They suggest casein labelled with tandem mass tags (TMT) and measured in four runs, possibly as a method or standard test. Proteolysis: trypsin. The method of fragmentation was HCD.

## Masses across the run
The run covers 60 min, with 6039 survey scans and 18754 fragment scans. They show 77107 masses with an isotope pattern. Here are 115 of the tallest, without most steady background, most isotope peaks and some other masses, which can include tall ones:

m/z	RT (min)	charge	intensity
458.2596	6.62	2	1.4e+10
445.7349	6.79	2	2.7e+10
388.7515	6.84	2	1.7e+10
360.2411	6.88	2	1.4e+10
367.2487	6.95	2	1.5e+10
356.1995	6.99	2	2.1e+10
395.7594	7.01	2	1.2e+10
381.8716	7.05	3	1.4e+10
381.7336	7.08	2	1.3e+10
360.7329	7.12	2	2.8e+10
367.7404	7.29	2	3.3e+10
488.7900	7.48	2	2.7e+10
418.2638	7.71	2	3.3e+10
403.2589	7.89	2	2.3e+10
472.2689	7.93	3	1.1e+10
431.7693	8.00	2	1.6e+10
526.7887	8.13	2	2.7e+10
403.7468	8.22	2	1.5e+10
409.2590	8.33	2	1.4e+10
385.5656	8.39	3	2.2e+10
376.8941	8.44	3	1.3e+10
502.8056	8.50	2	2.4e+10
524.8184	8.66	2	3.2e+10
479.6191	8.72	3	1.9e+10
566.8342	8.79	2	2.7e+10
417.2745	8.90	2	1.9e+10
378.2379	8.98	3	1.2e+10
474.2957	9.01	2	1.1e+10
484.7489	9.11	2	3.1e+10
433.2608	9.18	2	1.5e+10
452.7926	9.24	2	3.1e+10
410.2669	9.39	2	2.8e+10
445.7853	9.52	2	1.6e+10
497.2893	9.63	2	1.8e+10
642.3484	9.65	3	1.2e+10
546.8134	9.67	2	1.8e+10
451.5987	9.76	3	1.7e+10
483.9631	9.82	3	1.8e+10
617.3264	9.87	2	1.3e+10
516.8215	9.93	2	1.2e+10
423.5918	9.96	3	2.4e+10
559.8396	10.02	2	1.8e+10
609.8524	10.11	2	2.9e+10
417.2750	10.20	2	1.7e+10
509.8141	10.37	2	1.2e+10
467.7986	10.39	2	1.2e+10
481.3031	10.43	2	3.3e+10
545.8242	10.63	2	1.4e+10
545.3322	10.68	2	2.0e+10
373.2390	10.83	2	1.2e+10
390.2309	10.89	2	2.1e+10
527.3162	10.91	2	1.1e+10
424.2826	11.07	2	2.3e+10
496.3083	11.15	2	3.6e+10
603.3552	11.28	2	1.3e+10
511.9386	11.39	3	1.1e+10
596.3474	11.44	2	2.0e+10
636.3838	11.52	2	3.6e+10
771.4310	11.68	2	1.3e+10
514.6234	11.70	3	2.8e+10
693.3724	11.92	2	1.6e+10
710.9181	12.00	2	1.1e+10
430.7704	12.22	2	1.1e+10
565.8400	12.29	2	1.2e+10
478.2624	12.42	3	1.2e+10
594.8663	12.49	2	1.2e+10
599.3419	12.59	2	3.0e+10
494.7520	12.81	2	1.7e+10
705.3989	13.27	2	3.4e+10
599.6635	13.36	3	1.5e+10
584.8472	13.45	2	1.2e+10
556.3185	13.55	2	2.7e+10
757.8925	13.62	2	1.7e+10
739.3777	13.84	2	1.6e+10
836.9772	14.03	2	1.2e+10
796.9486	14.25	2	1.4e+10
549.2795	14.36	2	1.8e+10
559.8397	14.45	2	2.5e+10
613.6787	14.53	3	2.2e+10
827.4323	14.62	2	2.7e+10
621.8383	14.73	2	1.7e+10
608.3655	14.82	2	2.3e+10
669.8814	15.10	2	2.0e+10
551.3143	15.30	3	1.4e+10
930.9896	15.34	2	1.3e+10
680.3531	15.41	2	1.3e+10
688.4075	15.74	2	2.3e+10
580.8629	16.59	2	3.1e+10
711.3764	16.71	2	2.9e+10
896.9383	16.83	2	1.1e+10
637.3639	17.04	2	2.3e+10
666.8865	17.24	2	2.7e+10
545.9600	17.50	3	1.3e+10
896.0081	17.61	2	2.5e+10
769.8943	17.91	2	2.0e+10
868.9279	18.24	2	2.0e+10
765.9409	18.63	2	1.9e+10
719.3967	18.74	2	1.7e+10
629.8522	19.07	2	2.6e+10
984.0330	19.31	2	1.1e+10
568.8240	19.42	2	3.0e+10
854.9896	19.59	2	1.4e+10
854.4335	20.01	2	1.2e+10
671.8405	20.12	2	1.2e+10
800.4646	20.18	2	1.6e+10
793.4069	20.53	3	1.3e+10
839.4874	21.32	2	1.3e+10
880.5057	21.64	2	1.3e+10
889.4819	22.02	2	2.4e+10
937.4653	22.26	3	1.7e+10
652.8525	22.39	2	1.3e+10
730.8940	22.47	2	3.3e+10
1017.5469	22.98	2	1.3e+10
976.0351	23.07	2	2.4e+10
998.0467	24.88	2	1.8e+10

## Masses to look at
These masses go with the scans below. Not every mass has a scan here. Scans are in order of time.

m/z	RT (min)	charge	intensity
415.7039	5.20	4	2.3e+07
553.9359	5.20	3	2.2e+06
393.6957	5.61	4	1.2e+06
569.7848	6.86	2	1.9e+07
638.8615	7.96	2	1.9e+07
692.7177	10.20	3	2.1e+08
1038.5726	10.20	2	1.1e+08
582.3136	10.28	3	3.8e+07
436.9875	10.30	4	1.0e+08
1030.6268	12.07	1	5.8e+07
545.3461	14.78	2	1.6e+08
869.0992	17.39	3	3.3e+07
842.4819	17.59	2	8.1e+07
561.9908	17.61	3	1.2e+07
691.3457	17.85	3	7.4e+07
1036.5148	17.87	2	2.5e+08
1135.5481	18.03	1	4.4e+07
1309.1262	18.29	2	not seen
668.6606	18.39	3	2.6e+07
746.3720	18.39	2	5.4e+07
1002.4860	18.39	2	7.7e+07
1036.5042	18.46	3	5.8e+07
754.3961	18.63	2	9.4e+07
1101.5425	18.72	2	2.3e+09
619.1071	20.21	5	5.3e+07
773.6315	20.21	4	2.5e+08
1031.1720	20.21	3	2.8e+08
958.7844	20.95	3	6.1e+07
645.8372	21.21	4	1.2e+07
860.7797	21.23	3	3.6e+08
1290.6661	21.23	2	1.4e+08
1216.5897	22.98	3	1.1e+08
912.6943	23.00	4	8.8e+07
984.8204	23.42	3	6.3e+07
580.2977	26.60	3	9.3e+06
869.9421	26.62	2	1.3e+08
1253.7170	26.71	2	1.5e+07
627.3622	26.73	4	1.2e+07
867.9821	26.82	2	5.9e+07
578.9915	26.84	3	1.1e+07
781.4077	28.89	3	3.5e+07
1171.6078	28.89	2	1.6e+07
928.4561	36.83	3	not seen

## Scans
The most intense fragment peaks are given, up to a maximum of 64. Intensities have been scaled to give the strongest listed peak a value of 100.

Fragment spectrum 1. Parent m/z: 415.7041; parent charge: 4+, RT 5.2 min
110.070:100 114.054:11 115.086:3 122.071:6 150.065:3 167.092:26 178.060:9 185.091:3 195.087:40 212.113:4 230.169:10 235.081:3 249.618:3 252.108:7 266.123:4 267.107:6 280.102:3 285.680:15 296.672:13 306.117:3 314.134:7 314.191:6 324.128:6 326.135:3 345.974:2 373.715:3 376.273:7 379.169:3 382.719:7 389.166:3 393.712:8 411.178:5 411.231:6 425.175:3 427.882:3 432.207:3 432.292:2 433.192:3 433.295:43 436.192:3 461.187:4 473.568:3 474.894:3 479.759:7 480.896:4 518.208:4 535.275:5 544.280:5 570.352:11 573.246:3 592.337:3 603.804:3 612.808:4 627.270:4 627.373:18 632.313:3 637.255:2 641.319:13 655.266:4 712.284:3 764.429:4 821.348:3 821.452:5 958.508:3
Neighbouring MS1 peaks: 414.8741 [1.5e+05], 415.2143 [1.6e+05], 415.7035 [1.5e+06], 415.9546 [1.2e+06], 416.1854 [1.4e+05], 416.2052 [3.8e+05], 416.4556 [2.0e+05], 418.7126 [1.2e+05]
Peptide call: (+42.01)-AAGHGHEHGHGHGK(+229.16)
Estimated probability: 0.99
What each peak is: immonium H = 110.070, b1 = 114.054, internal GH-CO = 167.092, b2 = 185.091, internal GH = 195.087, whole tag = 230.169, internal GHG = 252.108, internal AGH = 266.123, internal HE = 267.107, y3++ = 285.680, internal GHE-H2O = 306.117, y4++ = 314.191, internal GHE = 324.128, y1 = 376.273, b4 = 379.169, y5++ = 382.719, internal GHGH = 389.166, y6++ = 411.231, y10+++ = 427.882, y2 = 433.295, b5 = 436.192, internal HGHE = 461.187, y11+++ = 473.568, y7++ = 479.759, y8-H2O++ = 535.275, y8++ = 544.280, y3 = 570.352, b6 = 573.246, y9-H2O++ = 603.804, y9++ = 612.808, y4 = 627.373, y10-H2O++ = 632.313, y10++ = 641.319, y5 = 764.429, y6 = 821.452, y7 = 958.508

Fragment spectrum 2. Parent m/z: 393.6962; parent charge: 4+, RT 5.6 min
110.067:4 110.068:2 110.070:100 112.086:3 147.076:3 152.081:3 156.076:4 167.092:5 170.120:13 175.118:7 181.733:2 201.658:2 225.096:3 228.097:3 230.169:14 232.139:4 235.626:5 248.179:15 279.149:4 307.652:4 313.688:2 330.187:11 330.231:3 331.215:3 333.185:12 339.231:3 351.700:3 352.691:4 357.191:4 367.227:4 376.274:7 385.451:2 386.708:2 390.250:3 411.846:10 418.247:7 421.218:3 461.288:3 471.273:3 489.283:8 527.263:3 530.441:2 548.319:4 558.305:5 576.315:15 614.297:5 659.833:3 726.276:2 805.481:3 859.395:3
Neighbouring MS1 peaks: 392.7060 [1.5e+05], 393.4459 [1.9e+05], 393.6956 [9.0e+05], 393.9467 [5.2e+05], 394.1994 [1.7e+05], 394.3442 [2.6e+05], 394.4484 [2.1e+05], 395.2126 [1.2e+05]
Peptide call: (+229.16)-TSASHSSASGHTGR
Estimated probability: 0.99
What each peak is: immonium H = 110.070, immonium R-NH3 = 112.086, y1 = 175.118, internal SH = 225.096, whole tag = 230.169, y2 = 232.139, y4++ = 235.626, y6++ = 307.652, b1 = 331.215, y3 = 333.185, b5++ = 357.191, a2 = 390.250, b2 = 418.247, a3 = 461.288, b3-H2O = 471.273, b3 = 489.283, y5 = 527.263, a4 = 548.319, b4-H2O = 558.305, b4 = 576.315, y6 = 614.297, y9 = 859.395

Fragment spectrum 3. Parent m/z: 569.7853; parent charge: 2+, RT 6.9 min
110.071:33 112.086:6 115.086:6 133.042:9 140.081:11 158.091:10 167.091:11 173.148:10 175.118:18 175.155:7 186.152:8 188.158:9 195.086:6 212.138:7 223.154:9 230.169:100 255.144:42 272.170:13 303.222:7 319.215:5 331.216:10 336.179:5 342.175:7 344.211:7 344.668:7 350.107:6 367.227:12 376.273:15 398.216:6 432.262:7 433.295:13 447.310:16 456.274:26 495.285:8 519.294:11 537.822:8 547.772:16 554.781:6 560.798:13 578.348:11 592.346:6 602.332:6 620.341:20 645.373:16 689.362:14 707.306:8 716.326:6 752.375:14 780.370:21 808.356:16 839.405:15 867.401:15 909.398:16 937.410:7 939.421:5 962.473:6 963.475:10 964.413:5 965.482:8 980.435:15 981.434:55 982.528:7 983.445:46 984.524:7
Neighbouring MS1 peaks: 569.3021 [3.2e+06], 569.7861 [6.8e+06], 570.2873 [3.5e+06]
Peptide call: (+229.16)-TTSTC(+57.02)SPR
Estimated probability: 0.99
What each peak is: immonium R-NH3 = 112.086, immonium C(cam) = 133.042, y1-NH3 = 158.091, y1 = 175.118, whole tag = 230.169, y2-NH3 = 255.144, y2 = 272.170, a1 = 303.222, b1 = 331.216, y3-NH3 = 342.175, b2 = 432.262, b3 = 519.294, a4 = 592.346, b4-H2O = 602.332, b4 = 620.341, y6 = 707.306, a5 = 752.375, b5 = 780.370, y7 = 808.356, a6 = 839.405, b6 = 867.401

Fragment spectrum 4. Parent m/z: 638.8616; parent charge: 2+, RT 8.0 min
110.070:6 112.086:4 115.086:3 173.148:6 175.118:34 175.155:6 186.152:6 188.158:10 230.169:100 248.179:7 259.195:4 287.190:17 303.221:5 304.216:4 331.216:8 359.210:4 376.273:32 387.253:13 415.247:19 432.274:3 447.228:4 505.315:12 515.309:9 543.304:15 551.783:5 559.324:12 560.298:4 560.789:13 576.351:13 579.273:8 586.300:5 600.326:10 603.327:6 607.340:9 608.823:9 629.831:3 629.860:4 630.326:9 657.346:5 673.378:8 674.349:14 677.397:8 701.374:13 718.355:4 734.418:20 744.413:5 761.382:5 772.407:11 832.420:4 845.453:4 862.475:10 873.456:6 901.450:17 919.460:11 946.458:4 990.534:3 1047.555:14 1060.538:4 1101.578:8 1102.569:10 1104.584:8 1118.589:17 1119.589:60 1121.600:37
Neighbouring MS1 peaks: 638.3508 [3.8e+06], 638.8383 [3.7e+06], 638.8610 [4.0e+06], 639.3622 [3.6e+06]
Peptide call: (+229.16)-GQQGTAEK(+229.16)
Estimated probability: 0.99
What each peak is: whole tag = 230.169, a1 = 259.195, b1 = 287.190, y1 = 376.273, a2 = 387.253, b2 = 415.247, y2 = 505.315, a3 = 515.309, b3 = 543.304, y3-NH3 = 559.324, y3 = 576.351, b4 = 600.326, p-H2O++ = 629.860, a5 = 673.378, y4 = 677.397, b5 = 701.374, y5 = 734.418, a6 = 744.413, b6 = 772.407, y6-NH3 = 845.453, y6 = 862.475, a7 = 873.456, b7 = 901.450, y7 = 990.534

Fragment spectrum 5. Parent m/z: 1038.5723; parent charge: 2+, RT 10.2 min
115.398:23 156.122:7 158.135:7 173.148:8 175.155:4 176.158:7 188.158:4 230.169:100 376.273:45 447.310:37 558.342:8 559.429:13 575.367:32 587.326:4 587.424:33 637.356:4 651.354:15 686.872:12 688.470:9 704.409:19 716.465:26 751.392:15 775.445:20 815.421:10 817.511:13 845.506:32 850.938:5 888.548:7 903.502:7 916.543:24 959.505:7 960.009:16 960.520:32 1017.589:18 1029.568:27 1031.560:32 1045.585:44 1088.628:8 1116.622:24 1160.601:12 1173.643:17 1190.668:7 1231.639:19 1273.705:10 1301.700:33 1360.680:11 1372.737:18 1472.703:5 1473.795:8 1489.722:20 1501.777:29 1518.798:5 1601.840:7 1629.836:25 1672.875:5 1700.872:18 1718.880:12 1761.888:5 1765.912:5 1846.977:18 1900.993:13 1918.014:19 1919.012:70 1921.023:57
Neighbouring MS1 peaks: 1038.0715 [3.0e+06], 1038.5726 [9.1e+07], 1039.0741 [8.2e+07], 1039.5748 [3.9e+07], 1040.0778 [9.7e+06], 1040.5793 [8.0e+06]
Peptide call: (+229.16)-K(+229.16)EEAEAGQAEQAK(+229.16)
Estimated probability: 0.99
What each peak is: whole tag = 230.169, y1 = 376.273, y2 = 447.310, y3-NH3 = 558.342, a1 = 559.429, y3 = 575.367, b7++ = 587.326, b1 = 587.424, b8++ = 651.354, b9++ = 686.872, a2 = 688.470, y4 = 704.409, b2 = 716.465, b10++ = 751.392, y5 = 775.445, b11++ = 815.421, a3 = 817.511, b3 = 845.506, b12++ = 850.938, a4 = 888.548, y6 = 903.502, b4 = 916.543, y7 = 960.520, a5 = 1017.589, p-H2O++ = 1029.568, y8 = 1031.560, b5 = 1045.585, a6 = 1088.628, b6 = 1116.622, y9 = 1160.601, b7 = 1173.643, y10 = 1231.639, a8 = 1273.705, b8 = 1301.700, y11 = 1360.680, b9 = 1372.737, y12-NH3 = 1472.703, y12 = 1489.722, b10 = 1501.777, a11 = 1601.840, b11 = 1629.836, a12 = 1672.875, b12 = 1700.872

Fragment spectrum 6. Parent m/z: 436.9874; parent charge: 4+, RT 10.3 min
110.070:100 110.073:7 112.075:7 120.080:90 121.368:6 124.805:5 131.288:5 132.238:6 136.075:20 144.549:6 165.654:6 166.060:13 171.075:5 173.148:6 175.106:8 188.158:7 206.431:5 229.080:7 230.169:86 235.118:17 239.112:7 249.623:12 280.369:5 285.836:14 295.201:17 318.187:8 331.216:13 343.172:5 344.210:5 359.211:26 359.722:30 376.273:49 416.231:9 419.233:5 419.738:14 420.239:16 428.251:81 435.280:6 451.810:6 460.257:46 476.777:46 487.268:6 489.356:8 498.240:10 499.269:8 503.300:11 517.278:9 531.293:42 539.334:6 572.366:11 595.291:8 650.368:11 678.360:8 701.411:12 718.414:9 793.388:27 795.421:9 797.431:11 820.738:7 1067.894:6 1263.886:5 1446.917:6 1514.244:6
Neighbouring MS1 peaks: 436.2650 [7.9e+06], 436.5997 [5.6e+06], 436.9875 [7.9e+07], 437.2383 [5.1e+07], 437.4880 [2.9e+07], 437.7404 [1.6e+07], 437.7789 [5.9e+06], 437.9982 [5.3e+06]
Peptide call: (+229.16)-ETAFDPHEGRK(+229.16)
Estimated probability: 0.99
What each peak is: immonium H = 110.070, immonium F = 120.080, whole tag = 230.169, internal PH = 235.118, y5+++ = 285.836, y3++ = 295.201, y6+++ = 318.187, a1 = 331.216, internal EGR = 343.172, b1 = 359.211, y4++ = 359.722, y1 = 376.273, y5-NH3++ = 419.738, y5++ = 428.251, b2 = 460.257, y6++ = 476.777, a3 = 503.300, b3 = 531.293, y3-NH3 = 572.366, a4 = 650.368, b4 = 678.360, y4-NH3 = 701.411, b5 = 793.388

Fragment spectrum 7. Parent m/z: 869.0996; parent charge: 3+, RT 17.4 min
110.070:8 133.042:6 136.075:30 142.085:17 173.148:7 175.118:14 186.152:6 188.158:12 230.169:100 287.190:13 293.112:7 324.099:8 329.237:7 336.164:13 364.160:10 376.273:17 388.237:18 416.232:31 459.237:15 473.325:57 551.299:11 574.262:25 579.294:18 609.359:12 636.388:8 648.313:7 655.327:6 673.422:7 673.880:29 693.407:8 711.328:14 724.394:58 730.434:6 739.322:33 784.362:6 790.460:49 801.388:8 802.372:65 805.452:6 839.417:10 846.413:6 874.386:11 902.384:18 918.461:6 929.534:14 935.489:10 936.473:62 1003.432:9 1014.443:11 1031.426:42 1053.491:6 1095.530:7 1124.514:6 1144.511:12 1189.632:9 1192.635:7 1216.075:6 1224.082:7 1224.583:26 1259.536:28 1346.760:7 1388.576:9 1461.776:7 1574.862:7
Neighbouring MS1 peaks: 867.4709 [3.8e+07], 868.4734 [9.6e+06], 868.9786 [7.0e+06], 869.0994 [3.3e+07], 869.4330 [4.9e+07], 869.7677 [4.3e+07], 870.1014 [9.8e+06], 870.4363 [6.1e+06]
Peptide call: (+229.16)-GEYC(+57.02)YELDETAVRPGYPK(+229.16)
Estimated probability: 0.99
What each peak is: immonium C(cam) = 133.042, immonium Y = 136.075, whole tag = 230.169, b1 = 287.190, internal EY = 293.112, internal YC(+57.02) = 324.099, y1 = 376.273, a2 = 388.237, b2 = 416.232, y2 = 473.325, a3 = 551.299, b3 = 579.294, y9++ = 609.359, y3 = 636.388, y10++ = 673.880, y4 = 693.407, a4 = 711.328, b4 = 739.322, y5 = 790.460, a5 = 874.386, b5 = 902.384, y6-NH3 = 929.534, a6 = 1003.432, b6 = 1031.426, y16++ = 1095.530, b7 = 1144.511, b8 = 1259.536, y10 = 1346.760, b9 = 1388.576, y11 = 1461.776, y12 = 1574.862
Likely co-fragmented peptide: (+229.16)-GGDDLDPNYVLSSR, 2+, precursor 868.93. Ions: y1 = 175.118, b3 = 459.237, b4 = 574.262, y6 = 724.394, b6 = 802.372, y8 = 935.489

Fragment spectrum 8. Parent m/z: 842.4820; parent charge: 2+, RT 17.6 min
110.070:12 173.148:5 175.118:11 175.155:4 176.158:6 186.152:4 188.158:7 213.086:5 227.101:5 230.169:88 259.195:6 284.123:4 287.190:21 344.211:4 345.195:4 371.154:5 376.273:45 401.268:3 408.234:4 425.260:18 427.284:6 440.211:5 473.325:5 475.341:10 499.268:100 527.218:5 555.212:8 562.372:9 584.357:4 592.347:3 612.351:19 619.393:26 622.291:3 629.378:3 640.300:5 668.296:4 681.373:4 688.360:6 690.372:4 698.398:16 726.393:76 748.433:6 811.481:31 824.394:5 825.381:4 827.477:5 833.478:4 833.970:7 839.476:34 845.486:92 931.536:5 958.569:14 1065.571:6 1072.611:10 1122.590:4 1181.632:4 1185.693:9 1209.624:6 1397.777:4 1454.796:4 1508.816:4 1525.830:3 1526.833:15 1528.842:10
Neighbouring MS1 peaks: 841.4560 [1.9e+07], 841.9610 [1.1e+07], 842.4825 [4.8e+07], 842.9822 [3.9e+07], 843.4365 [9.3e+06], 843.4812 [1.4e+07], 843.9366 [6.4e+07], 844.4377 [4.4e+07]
Peptide call: (+229.16)-GPDINLPEGSVK(+229.16)
Estimated probability: 0.99
What each peak is: internal PD = 213.086, internal PE = 227.101, whole tag = 230.169, a1 = 259.195, internal PEG = 284.123, b1 = 287.190, internal PEGS = 371.154, y1 = 376.273, internal PDIN = 440.211, y2 = 475.341, b3 = 499.268, y3 = 562.372, a4 = 584.357, b4 = 612.351, y4 = 619.393, a5 = 698.398, b5 = 726.393, y5 = 748.433, a6 = 811.481, y6-H2O = 827.477, p-H2O++ = 833.478, p-NH3++ = 833.970, b6 = 839.476, y6 = 845.486, y7 = 958.569, b8 = 1065.571, y8 = 1072.611, b9 = 1122.590, a10 = 1181.632, y9 = 1185.693, b10 = 1209.624, y11 = 1397.777

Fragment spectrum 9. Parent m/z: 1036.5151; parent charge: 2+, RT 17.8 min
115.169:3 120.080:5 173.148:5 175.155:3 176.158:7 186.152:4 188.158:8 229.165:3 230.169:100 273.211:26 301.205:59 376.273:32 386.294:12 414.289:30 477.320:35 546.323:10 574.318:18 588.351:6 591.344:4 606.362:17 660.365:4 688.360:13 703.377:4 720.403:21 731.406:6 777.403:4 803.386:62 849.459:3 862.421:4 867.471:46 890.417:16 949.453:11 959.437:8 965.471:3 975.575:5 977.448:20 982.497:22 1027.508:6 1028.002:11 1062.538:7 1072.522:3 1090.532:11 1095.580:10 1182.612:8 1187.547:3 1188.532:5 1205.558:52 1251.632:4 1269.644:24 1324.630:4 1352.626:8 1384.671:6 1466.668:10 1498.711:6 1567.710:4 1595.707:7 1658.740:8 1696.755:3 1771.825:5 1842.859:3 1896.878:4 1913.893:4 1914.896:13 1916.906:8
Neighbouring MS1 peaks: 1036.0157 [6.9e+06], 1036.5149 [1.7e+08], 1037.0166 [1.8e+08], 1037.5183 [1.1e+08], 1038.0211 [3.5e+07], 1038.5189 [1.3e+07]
Peptide call: (+229.16)-ALC(+57.02)NDSSLDFNETK(+229.16)
Estimated probability: 0.99
What each peak is: immonium F = 120.080, whole tag = 230.169, a1 = 273.211, b1 = 301.205, y1 = 376.273, a2 = 386.294, b2 = 414.289, y2 = 477.320, a3 = 546.323, b3 = 574.318, y3-H2O = 588.351, y3 = 606.362, a4 = 660.365, b4 = 688.360, y4-NH3 = 703.377, y4 = 720.403, b5 = 803.386, y5-H2O = 849.459, a6 = 862.421, y5 = 867.471, b6 = 890.417, a7 = 949.453, b7-H2O = 959.437, y6-NH3 = 965.471, b7 = 977.448, y6 = 982.497, p-H2O++ = 1027.508, p-NH3++ = 1028.002, a8 = 1062.538, b8-H2O = 1072.522, b8 = 1090.532, y7 = 1095.580, y8 = 1182.612, b9-H2O = 1187.547, b9-NH3 = 1188.532, b9 = 1205.558, y9-H2O = 1251.632, y9 = 1269.644, a10 = 1324.630, b10 = 1352.626, y10 = 1384.671, b11 = 1466.668, y11 = 1498.711, a12 = 1567.710, b12 = 1595.707, y12 = 1658.740, b13 = 1696.755, y13 = 1771.825

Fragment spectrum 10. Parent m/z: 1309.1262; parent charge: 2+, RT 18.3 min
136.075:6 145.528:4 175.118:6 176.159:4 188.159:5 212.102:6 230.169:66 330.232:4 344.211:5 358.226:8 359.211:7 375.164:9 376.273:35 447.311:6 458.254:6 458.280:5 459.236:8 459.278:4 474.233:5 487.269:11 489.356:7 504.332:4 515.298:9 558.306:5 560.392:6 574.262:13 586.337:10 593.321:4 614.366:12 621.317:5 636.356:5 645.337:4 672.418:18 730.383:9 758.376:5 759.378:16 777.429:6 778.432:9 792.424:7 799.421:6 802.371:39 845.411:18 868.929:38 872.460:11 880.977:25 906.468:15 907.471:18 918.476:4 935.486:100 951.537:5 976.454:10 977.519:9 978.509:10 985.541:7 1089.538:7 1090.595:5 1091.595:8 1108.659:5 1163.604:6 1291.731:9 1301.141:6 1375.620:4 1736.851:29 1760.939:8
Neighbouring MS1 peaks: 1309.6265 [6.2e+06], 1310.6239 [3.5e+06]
Peptide call: (+229.16)-QEASNLLQESNC(+57.02)SQYMEK(+229.16)
Estimated probability: 0.99
What each peak is: immonium Y = 136.075, whole tag = 230.169, a1 = 330.232, b1 = 358.226, y1 = 376.273, a2 = 459.278, b2 = 487.269, b3 = 558.306, y3 = 636.356, b4 = 645.337, b5 = 759.378, y4 = 799.421, b6 = 872.460, b7 = 985.541, y9 = 1375.620

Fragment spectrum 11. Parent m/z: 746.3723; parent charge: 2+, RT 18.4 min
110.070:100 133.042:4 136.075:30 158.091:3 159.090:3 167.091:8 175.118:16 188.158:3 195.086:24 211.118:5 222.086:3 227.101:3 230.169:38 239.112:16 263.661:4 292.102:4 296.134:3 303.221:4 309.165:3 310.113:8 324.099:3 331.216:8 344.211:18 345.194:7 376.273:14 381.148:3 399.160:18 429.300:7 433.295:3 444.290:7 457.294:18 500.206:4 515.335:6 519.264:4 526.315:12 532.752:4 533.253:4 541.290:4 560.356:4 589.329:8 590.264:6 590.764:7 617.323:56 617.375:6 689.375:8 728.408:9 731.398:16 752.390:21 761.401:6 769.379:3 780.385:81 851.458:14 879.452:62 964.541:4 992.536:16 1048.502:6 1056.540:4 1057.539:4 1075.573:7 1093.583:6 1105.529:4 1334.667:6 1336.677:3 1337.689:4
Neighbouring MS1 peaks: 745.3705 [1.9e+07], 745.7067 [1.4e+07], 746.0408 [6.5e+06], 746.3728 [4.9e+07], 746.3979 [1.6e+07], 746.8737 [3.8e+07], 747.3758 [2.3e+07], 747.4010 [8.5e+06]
Peptide call: (+229.16)-NIC(+57.02)YVITHGDA
Estimated probability: 0.99
What each peak is: immonium H = 110.070, immonium C(cam) = 133.042, immonium Y = 136.075, internal HG-CO = 167.091, internal HG = 195.086, internal TH-CO = 211.118, whole tag = 230.169, internal TH = 239.112, internal THG = 296.134, internal HGD = 310.113, internal C(+57.02)Y = 324.099, b1 = 344.211, y4-H2O = 381.148, y4 = 399.160, a2 = 429.300, b2 = 457.294, y5 = 500.206, a3 = 589.329, b3 = 617.323, a4 = 752.390, b4 = 780.385, a5 = 851.458, b5 = 879.452, a6 = 964.541, b6 = 992.536, b7-H2O = 1075.573, b7 = 1093.583

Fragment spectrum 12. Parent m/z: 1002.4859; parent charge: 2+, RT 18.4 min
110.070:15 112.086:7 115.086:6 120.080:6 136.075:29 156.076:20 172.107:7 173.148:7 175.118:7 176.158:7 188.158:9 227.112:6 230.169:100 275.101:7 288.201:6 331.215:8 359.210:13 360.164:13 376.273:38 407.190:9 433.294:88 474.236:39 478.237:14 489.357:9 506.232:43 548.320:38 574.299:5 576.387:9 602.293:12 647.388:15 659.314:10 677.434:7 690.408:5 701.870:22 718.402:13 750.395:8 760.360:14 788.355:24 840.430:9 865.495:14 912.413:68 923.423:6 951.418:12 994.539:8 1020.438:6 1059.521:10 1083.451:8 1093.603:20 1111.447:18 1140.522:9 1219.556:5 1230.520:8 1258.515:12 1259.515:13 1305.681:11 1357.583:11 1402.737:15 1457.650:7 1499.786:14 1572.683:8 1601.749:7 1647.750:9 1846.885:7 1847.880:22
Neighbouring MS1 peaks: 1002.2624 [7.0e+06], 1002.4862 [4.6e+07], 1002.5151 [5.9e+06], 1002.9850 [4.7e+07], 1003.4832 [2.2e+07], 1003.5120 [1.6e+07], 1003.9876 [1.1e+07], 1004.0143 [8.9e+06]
Peptide call: (+229.16)-EDQGEYC(+57.02)FVVDGK(+229.16)
Estimated probability: 0.99
What each peak is: immonium F = 120.080, immonium Y = 136.075, whole tag = 230.169, a1 = 331.215, b1 = 359.210, y1 = 376.273, y2 = 433.294, b2 = 474.236, y3 = 548.320, a3 = 574.299, b3 = 602.293, y4 = 647.388, b4 = 659.314, a5 = 760.360, b5 = 788.355, a6 = 923.423, b6 = 951.418, a7 = 1083.451, b7 = 1111.447, a8 = 1230.520, b8 = 1258.515, b8 isotope = 1259.515, b9 = 1357.583

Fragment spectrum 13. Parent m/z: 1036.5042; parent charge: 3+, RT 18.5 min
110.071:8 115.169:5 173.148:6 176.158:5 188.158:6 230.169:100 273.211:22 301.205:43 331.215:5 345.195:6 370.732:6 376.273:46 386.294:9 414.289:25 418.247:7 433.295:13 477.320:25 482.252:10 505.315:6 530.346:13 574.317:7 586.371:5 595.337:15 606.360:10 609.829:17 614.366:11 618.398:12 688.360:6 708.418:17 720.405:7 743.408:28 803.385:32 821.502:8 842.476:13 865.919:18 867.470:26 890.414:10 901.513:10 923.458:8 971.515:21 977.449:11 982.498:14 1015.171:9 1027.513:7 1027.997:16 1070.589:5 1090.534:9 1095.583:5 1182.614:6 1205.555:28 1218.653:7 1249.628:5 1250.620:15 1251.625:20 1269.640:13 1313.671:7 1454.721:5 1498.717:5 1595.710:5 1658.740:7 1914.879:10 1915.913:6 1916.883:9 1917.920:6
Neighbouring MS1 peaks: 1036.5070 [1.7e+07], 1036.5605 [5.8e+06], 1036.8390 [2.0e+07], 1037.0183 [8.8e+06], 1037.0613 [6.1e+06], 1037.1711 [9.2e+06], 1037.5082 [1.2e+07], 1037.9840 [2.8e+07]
Peptide call: (+229.16)-ALAEEVEVQDGPNEDGNMFM(+15.99)RPGK(+229.16)
Estimated probability: 0.55
Lower-ranked matches: (+229.16)-ALAEEVEVQDGPNEDGNM(+15.99)FMRPGK(+229.16) (confidence 0.35)
Same sequence; the site is what is uncertain.
What each peak is, taking the likeliest candidate: whole tag = 230.169, a1 = 273.211, b1 = 301.205, y1 = 376.273, a2 = 386.294, b2 = 414.289, y2 = 433.295, y3 = 530.346, a4 = 586.371, b4 = 614.366, b5 = 743.408, b6 = 842.476, b7 = 971.515, p-CH4SO+++ = 1015.171, b8 = 1070.589, y9-CH4SO = 1218.653, b10 = 1313.671

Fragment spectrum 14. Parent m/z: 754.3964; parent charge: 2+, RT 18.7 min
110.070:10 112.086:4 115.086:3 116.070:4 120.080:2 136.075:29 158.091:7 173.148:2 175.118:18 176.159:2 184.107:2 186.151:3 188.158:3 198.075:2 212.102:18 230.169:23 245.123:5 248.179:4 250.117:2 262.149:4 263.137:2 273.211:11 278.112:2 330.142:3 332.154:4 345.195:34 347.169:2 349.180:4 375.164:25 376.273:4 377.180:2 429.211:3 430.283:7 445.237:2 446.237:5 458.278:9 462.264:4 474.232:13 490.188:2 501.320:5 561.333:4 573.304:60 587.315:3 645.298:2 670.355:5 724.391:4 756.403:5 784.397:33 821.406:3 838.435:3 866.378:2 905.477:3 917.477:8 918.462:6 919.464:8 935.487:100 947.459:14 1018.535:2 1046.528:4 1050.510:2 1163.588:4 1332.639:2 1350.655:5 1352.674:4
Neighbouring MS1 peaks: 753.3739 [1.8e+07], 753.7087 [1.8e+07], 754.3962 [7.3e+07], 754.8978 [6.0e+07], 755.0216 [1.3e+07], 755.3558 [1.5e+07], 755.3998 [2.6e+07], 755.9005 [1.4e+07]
Peptide call: (+229.16)-DLDPNYVLSSR
Estimated probability: 0.99
What each peak is: immonium R-NH3 = 112.086, immonium Y = 136.075, y1-NH3 = 158.091, y1 = 175.118, internal PN-CO = 184.107, internal PN = 212.102, whole tag = 230.169, y2-NH3 = 245.123, internal NY-CO = 250.117, y2 = 262.149, internal YV = 263.137, internal NY = 278.112, y3-NH3 = 332.154, b1 = 345.195, y3 = 349.180, internal PNY = 375.164, internal NYV = 377.180, a2 = 430.283, y4-NH3 = 445.237, b2 = 458.278, y4 = 462.264, internal PNYV = 474.232, internal DPNY = 490.188, y5 = 561.333, b3 = 573.304, internal PNYVL = 587.315, b4 = 670.355, y6 = 724.391, a5 = 756.403, b5 = 784.397, y7-NH3 = 821.406, y7 = 838.435, y8-H2O = 917.477, y8-NH3 = 918.462, a6 = 919.464, y8 = 935.487, b6 = 947.459, a7 = 1018.535, b7 = 1046.528, y9 = 1050.510, y10 = 1163.588

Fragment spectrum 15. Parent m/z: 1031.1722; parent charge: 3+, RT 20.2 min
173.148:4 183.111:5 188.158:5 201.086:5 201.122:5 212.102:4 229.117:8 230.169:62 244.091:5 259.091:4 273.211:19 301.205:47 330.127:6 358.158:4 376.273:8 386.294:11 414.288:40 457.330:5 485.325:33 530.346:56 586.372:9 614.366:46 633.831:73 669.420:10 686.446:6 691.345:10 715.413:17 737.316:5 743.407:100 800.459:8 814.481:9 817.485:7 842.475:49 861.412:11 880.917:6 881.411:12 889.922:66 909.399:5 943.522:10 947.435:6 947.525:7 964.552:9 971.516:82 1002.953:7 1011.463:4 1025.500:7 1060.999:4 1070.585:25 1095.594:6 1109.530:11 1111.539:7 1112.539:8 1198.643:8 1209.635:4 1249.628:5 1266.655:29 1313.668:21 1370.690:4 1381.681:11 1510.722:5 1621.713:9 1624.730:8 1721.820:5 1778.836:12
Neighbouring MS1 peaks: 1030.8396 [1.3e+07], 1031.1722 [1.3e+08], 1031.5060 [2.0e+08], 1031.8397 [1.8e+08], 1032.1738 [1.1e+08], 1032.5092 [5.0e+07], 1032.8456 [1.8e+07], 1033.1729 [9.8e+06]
Peptide call: (+229.16)-ALAEEVEVQDGPNEDGNMFMRPGK(+229.16)
Estimated probability: 0.99
What each peak is: internal AE = 201.086, internal EV-CO = 201.122, internal PN = 212.102, internal EV = 229.117, whole tag = 230.169, internal QD = 244.091, internal EE = 259.091, a1 = 273.211, b1 = 301.205, internal AEE = 330.127, internal EEV = 358.158, y1 = 376.273, a2 = 386.294, b2 = 414.288, a3 = 457.330, b3 = 485.325, y3 = 530.346, a4 = 586.372, b4 = 614.366, y9++ = 633.831, y4-NH3 = 669.420, y4 = 686.446, y10++ = 691.345, a5 = 715.413, b5 = 743.407, y5-NH3 = 800.459, a6 = 814.481, y5 = 817.485, b6 = 842.475, y13++ = 861.412, y14-H2O++ = 880.917, y14-NH3++ = 881.411, y14++ = 889.922, a7 = 943.522, y15++ = 947.435, y6-NH3 = 947.525, y6 = 964.552, b7 = 971.516, y16-NH3++ = 1002.953, y16++ = 1011.463, p-NH3+++ = 1025.500, y17++ = 1060.999, b8 = 1070.585, y7 = 1095.594, b9 = 1198.643, y8 = 1209.635, y9-NH3 = 1249.628, y9 = 1266.655, b10 = 1313.668, b11 = 1370.690, y10 = 1381.681, y11 = 1510.722, y13 = 1721.820, y14 = 1778.836

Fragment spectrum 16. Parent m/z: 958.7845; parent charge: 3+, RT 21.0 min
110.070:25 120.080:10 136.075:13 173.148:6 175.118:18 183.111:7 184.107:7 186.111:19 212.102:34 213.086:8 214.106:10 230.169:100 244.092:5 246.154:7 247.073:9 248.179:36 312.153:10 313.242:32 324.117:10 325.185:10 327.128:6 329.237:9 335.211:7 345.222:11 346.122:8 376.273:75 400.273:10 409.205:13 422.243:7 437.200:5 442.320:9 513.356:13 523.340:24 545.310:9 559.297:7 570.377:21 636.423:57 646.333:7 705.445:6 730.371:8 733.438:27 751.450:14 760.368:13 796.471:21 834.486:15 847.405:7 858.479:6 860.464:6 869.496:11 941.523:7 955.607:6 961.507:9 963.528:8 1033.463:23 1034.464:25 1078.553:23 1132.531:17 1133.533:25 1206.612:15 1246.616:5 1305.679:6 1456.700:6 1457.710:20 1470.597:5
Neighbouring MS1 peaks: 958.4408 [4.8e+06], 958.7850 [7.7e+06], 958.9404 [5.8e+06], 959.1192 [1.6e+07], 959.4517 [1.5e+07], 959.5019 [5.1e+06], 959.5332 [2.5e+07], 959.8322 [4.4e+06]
Peptide call: not identified

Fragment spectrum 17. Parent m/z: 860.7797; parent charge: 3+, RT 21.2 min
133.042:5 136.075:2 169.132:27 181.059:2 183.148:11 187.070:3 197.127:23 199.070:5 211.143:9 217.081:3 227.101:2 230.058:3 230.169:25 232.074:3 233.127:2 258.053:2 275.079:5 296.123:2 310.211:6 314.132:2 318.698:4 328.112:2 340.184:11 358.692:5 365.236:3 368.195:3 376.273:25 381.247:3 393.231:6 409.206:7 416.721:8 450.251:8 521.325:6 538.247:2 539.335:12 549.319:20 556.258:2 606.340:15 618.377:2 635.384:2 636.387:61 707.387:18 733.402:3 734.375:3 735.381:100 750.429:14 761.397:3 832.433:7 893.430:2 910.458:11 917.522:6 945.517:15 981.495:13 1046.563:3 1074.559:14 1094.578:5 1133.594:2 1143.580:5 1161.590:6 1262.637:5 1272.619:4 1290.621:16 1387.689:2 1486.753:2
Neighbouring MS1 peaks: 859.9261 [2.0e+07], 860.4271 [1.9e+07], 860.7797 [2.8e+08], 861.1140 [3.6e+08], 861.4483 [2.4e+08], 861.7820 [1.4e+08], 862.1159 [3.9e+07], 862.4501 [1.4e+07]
Peptide call: (+229.16)-YGVGEPLESEPVIAC(+57.02)NPYK(+229.16)
Estimated probability: 0.99
What each peak is: immonium C(cam) = 133.042, immonium Y = 136.075, internal PV-CO = 169.132, internal PL-CO = 183.148, internal GE = 187.070, internal PV = 197.127, internal ES-H2O = 199.070, internal PL = 211.143, internal ES = 217.081, internal EP = 227.101, whole tag = 230.169, internal AC(+57.02) = 232.074, internal C(+57.02)N = 275.079, internal SEP-H2O = 296.123, internal PVI = 310.211, internal SEP = 314.132, y3++ = 318.698, internal EPL = 340.184, a1 = 365.236, y1 = 376.273, internal PVIA = 381.247, b1 = 393.231, b2 = 450.251, a3 = 521.325, y2 = 539.335, b3 = 549.319, internal PLESE = 556.258, b4 = 606.340, y3-H2O = 618.377, y3 = 636.387, a5 = 707.387, y4-NH3 = 733.402, b5 = 735.381, y4 = 750.429, b6 = 832.433, y5-NH3 = 893.430, y5 = 910.458, a7 = 917.522, b7 = 945.517, y6 = 981.495, a8 = 1046.563, b8 = 1074.559, y7 = 1094.578, a9 = 1133.594, b9-H2O = 1143.580, b9 = 1161.590, a10 = 1262.637, b10-H2O = 1272.619, b10 = 1290.621, b11 = 1387.689, b12 = 1486.753

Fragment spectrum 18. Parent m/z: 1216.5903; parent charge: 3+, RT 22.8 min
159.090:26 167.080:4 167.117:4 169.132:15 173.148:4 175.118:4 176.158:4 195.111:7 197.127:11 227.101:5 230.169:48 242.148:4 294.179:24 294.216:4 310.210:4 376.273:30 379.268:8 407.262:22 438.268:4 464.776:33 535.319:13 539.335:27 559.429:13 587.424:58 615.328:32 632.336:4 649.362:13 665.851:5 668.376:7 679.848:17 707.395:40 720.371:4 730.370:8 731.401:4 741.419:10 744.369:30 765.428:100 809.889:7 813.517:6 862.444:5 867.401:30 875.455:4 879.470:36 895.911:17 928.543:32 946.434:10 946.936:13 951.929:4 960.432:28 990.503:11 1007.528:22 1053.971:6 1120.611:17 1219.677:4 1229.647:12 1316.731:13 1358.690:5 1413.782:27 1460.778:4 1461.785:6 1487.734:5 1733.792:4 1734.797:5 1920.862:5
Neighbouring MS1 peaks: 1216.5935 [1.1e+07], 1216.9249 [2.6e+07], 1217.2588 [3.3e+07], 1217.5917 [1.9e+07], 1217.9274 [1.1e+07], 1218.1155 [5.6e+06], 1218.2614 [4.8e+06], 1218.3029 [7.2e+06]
Peptide call: (+229.16)-K(+229.16)PEDWDEEMDGEWEPPVIQNPEYK(+229.16)
Estimated probability: 0.99
What each peak is: immonium W = 159.090, internal PP-CO = 167.117, internal PV-CO = 169.132, internal PP = 195.111, internal PV = 197.127, internal PE = 227.101, whole tag = 230.169, internal IQ = 242.148, internal PPV = 294.179, b1++ = 294.216, internal PVI = 310.210, y1 = 376.273, b3++ = 407.262, internal PVIQ = 438.268, b4++ = 464.776, internal PPVIQ = 535.319, y2 = 539.335, a1 = 559.429, b1 = 587.424, b6++ = 615.328, internal PPVIQN = 649.362, y3 = 668.376, b7++ = 679.848, y10++ = 707.395, b8++ = 744.369, y4 = 765.428, b9++ = 809.889, b3 = 813.517, y5-NH3 = 862.444, b10++ = 867.401, y5 = 879.470, b11++ = 895.911, b4 = 928.543, b12-NH3++ = 951.929, b12++ = 960.432, y6-NH3 = 990.503, y6 = 1007.528, y7 = 1120.611, y8 = 1219.677, b6 = 1229.647, y9 = 1316.731, b7 = 1358.690, y10 = 1413.782, b8 = 1487.734, b10 = 1733.792, b10 isotope = 1734.797

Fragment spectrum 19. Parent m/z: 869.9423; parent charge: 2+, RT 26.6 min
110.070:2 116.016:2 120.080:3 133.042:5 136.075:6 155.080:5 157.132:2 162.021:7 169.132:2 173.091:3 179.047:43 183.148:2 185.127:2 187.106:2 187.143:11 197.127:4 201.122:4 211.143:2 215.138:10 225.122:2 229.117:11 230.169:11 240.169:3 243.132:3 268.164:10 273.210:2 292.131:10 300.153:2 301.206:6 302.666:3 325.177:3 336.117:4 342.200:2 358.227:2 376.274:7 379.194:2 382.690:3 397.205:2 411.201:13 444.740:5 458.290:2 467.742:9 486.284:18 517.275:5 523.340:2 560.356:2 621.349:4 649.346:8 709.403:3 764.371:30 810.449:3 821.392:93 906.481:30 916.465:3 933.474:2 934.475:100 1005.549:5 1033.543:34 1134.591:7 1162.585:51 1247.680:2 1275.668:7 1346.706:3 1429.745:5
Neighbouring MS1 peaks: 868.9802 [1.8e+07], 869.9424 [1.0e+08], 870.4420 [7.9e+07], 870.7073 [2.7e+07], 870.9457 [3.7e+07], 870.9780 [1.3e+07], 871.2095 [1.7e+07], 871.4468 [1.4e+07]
Peptide call: (+229.16)-AGQYDGLVELATIC(+57.02)
Estimated probability: 0.99
What each peak is: immonium C(cam) = 133.042, immonium Y = 136.075, internal AT-H2O = 155.080, internal LA-CO = 157.132, internal AT = 173.091, y1 = 179.047, internal LA = 185.127, internal TI-CO = 187.143, internal TI-H2O = 197.127, internal VE-CO = 201.122, internal TI = 215.138, internal EL-H2O = 225.122, internal VE = 229.117, whole tag = 230.169, internal EL = 243.132, a1 = 273.210, y2 = 292.131, b1 = 301.206, internal YDG = 336.117, internal LVE = 342.200, b2 = 358.227, a3 = 458.290, b3 = 486.284, a4 = 621.349, b4 = 649.346, b5 = 764.371, b6 = 821.392, a7 = 906.481, b7-H2O = 916.465, b7 = 934.475, a8 = 1005.549, b8 = 1033.543, a9 = 1134.591, b9 = 1162.585, a10 = 1247.680, b10 = 1275.668, b11 = 1346.706, b12-H2O = 1429.745

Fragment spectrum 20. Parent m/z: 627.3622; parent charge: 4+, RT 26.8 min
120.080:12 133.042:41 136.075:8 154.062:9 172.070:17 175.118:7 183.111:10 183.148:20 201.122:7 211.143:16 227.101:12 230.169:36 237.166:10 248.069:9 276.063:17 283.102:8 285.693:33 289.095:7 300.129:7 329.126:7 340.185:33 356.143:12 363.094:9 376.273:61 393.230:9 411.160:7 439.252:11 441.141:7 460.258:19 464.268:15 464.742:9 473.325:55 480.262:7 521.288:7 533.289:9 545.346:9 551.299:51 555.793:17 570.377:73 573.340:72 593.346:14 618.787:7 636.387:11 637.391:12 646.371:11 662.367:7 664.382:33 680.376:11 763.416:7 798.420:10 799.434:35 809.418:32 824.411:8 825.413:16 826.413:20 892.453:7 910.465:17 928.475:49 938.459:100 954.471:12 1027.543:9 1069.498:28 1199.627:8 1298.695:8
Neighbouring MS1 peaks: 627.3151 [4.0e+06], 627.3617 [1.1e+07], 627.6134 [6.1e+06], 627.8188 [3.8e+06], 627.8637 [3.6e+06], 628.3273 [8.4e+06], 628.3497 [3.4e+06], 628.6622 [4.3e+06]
Peptide call: (+229.16)-ETLPEEVTAVPLEVSLPPK(+229.16)
Estimated probability: 0.99
What each peak is: whole tag = 230.169, y2++ = 237.166, y3++ = 285.693, internal LPE = 340.185, internal PEE = 356.143, y1 = 376.273, internal VPLE = 439.252, b2 = 460.258, y2 = 473.325, a3 = 545.346, y3 = 570.377, b3 = 573.340, b5 = 799.434, b6-H2O = 910.465, b6 = 928.475, b7 = 1027.543, b9 = 1199.627, b10 = 1298.695

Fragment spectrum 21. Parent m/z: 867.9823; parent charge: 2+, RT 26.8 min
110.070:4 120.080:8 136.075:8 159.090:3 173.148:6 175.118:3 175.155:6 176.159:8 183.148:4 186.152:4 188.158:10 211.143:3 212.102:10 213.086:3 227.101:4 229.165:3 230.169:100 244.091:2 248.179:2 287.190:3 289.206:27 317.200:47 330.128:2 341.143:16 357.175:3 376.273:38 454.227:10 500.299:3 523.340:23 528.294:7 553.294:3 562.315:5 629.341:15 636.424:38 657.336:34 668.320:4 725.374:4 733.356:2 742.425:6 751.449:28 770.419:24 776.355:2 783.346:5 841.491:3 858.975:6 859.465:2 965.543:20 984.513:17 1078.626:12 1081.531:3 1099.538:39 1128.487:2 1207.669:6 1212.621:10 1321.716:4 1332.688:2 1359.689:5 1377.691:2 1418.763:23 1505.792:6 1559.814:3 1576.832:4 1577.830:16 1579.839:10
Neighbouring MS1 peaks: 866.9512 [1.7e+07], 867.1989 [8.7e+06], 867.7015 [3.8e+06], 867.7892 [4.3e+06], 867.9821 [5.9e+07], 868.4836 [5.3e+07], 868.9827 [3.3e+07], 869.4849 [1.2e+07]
Peptide call: (+229.16)-SPNELVDDLFK(+229.16)
Estimated probability: 0.99
What each peak is: immonium F = 120.080, internal PN = 212.102, whole tag = 230.169, internal NE = 244.091, a1 = 289.206, b1 = 317.200, internal VDD = 330.128, internal PNE = 341.143, internal NEL = 357.175, y1 = 376.273, internal PNEL = 454.227, a3 = 500.299, y2 = 523.340, b3 = 528.294, internal PNELV = 553.294, a4 = 629.341, y3 = 636.424, b4 = 657.336, internal PNELVD = 668.320, a5 = 742.425, y4 = 751.449, b5 = 770.419, p-H2O++ = 858.975, p-NH3++ = 859.465, y6 = 965.543, b7 = 984.513, y7 = 1078.626, b8-H2O = 1081.531, b8 = 1099.538, y8 = 1207.669, b9 = 1212.621, y9 = 1321.716, b10 = 1359.689, y10 = 1418.763

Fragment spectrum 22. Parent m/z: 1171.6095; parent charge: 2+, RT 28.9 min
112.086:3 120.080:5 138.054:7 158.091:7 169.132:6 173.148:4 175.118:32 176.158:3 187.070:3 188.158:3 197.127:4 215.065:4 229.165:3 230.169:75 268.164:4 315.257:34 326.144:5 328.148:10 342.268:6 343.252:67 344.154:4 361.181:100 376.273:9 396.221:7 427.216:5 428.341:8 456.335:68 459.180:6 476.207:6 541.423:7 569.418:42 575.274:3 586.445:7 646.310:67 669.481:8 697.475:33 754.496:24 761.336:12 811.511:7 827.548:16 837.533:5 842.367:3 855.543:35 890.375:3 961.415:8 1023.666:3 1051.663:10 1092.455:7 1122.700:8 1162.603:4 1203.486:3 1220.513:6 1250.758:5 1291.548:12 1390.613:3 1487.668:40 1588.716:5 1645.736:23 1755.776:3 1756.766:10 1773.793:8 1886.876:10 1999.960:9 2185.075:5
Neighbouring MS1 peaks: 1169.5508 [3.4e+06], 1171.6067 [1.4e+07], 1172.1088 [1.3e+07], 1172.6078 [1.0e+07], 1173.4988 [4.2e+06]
Peptide call: (+229.16)-ILLQGTPVAQMAEDAVDGER
Estimated probability: 0.99
What each peak is: immonium R-NH3 = 112.086, y1-NH3 = 158.091, internal PV-CO = 169.132, y1 = 175.118, internal DA = 187.070, internal PV = 197.127, whole tag = 230.169, internal PVA = 268.164, a1 = 315.257, b1 = 343.252, y3-NH3 = 344.154, y3 = 361.181, internal PVAQ = 396.221, a2 = 428.341, b2 = 456.335, y4-NH3 = 459.180, y4 = 476.207, a3 = 541.423, b3 = 569.418, y5 = 575.274, y6 = 646.310, a4 = 669.481, b4 = 697.475, b5 = 754.496, y7 = 761.336, a6 = 827.548, b6-H2O = 837.533, b6 = 855.543, y8 = 890.375, y9 = 961.415, a8 = 1023.666, b8 = 1051.663, y10 = 1092.455, b9 = 1122.700, p-H2O++ = 1162.603, y11-NH3 = 1203.486, y11 = 1220.513, b10 = 1250.758, y12 = 1291.548, y13 = 1390.613, y14 = 1487.668, y15 = 1588.716, y16 = 1645.736, y17-H2O = 1755.776, y17-NH3 = 1756.766, y17 = 1773.793, y18 = 1886.876, y19 = 1999.960

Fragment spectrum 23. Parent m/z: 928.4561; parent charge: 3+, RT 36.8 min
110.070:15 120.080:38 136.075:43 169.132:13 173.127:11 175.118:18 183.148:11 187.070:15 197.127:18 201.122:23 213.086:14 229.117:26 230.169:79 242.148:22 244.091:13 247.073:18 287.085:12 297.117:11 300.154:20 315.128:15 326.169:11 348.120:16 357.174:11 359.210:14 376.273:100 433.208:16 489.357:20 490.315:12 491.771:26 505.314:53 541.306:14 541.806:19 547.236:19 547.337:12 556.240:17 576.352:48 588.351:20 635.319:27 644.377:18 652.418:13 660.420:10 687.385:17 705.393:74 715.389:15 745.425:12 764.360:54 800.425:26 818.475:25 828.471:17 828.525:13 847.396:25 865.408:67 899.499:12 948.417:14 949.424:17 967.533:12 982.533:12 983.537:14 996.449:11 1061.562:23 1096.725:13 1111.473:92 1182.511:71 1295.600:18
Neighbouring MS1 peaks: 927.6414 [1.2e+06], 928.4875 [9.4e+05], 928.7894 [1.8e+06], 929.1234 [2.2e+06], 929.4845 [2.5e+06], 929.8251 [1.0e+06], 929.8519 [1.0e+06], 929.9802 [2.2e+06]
Peptide call: (+229.16)-EFEETMDALQADIDQLEAEK(+229.16)
Estimated probability: 0.99
What each peak is: immonium F = 120.080, internal DA = 187.070, internal DI-CO = 201.122, internal DI = 229.117, whole tag = 230.169, internal LQ = 242.148, internal DQ = 244.091, internal MD = 247.073, internal DAL = 300.154, internal QAD = 315.128, internal TMD = 348.120, internal IDQ = 357.174, b1 = 359.210, y1 = 376.273, y2 = 505.314, y3 = 576.352, b3 = 635.319, y4-H2O = 687.385, y4 = 705.393, b4 = 764.360, y5 = 818.475, b5-H2O = 847.396, b5 = 865.408, b6 = 996.449, y7 = 1061.562, b7 = 1111.473, b8 = 1182.511, b9 = 1295.600

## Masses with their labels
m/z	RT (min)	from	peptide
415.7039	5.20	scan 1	(+42.01)-AAGHGHEHGHGHGK(+229.16)
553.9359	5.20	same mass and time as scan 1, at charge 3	(+42.01)-AAGHGHEHGHGHGK(+229.16)
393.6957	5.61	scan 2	(+229.16)-TSASHSSASGHTGR
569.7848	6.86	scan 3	(+229.16)-TTSTC(+57.02)SPR
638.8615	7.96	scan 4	(+229.16)-GQQGTAEK(+229.16)
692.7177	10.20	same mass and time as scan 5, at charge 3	(+229.16)-K(+229.16)EEAEAGQAEQAK(+229.16)
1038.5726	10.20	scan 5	(+229.16)-K(+229.16)EEAEAGQAEQAK(+229.16)
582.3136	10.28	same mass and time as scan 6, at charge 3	(+229.16)-ETAFDPHEGRK(+229.16)
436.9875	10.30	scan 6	(+229.16)-ETAFDPHEGRK(+229.16)
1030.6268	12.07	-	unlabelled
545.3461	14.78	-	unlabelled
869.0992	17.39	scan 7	(+229.16)-GEYC(+57.02)YELDETAVRPGYPK(+229.16)
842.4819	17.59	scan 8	(+229.16)-GPDINLPEGSVK(+229.16)
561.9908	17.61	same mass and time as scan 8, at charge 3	(+229.16)-GPDINLPEGSVK(+229.16)
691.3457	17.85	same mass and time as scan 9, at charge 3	(+229.16)-ALC(+57.02)NDSSLDFNETK(+229.16)
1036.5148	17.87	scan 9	(+229.16)-ALC(+57.02)NDSSLDFNETK(+229.16)
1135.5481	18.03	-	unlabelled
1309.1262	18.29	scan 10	(+229.16)-QEASNLLQESNC(+57.02)SQYMEK(+229.16)
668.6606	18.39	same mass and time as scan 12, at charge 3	(+229.16)-EDQGEYC(+57.02)FVVDGK(+229.16)
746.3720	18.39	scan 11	(+229.16)-NIC(+57.02)YVITHGDA
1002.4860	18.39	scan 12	(+229.16)-EDQGEYC(+57.02)FVVDGK(+229.16)
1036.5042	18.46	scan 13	(+229.16)-ALAEEVEVQDGPNEDGNMFM(+15.99)RPGK(+229.16) (site uncertain)
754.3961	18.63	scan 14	(+229.16)-DLDPNYVLSSR
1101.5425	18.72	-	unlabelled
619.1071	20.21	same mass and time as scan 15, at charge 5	(+229.16)-ALAEEVEVQDGPNEDGNMFMRPGK(+229.16)
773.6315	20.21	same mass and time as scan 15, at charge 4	(+229.16)-ALAEEVEVQDGPNEDGNMFMRPGK(+229.16)
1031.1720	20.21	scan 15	(+229.16)-ALAEEVEVQDGPNEDGNMFMRPGK(+229.16)
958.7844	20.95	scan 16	unlabelled
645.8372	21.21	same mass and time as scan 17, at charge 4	(+229.16)-YGVGEPLESEPVIAC(+57.02)NPYK(+229.16)
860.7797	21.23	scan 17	(+229.16)-YGVGEPLESEPVIAC(+57.02)NPYK(+229.16)
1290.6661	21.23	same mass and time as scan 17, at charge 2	(+229.16)-YGVGEPLESEPVIAC(+57.02)NPYK(+229.16)
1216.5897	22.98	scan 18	(+229.16)-K(+229.16)PEDWDEEMDGEWEPPVIQNPEYK(+229.16)
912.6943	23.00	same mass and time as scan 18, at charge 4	(+229.16)-K(+229.16)PEDWDEEMDGEWEPPVIQNPEYK(+229.16)
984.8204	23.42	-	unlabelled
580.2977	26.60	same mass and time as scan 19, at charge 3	(+229.16)-AGQYDGLVELATIC(+57.02)
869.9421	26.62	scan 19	(+229.16)-AGQYDGLVELATIC(+57.02)
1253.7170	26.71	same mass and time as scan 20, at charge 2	(+229.16)-ETLPEEVTAVPLEVSLPPK(+229.16)
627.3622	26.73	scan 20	(+229.16)-ETLPEEVTAVPLEVSLPPK(+229.16)
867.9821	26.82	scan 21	(+229.16)-SPNELVDDLFK(+229.16)
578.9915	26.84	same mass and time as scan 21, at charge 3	(+229.16)-SPNELVDDLFK(+229.16)
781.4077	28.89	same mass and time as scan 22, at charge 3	(+229.16)-ILLQGTPVAQMAEDAVDGER
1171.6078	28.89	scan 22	(+229.16)-ILLQGTPVAQMAEDAVDGER
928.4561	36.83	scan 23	(+229.16)-EFEETMDALQADIDQLEAEK(+229.16)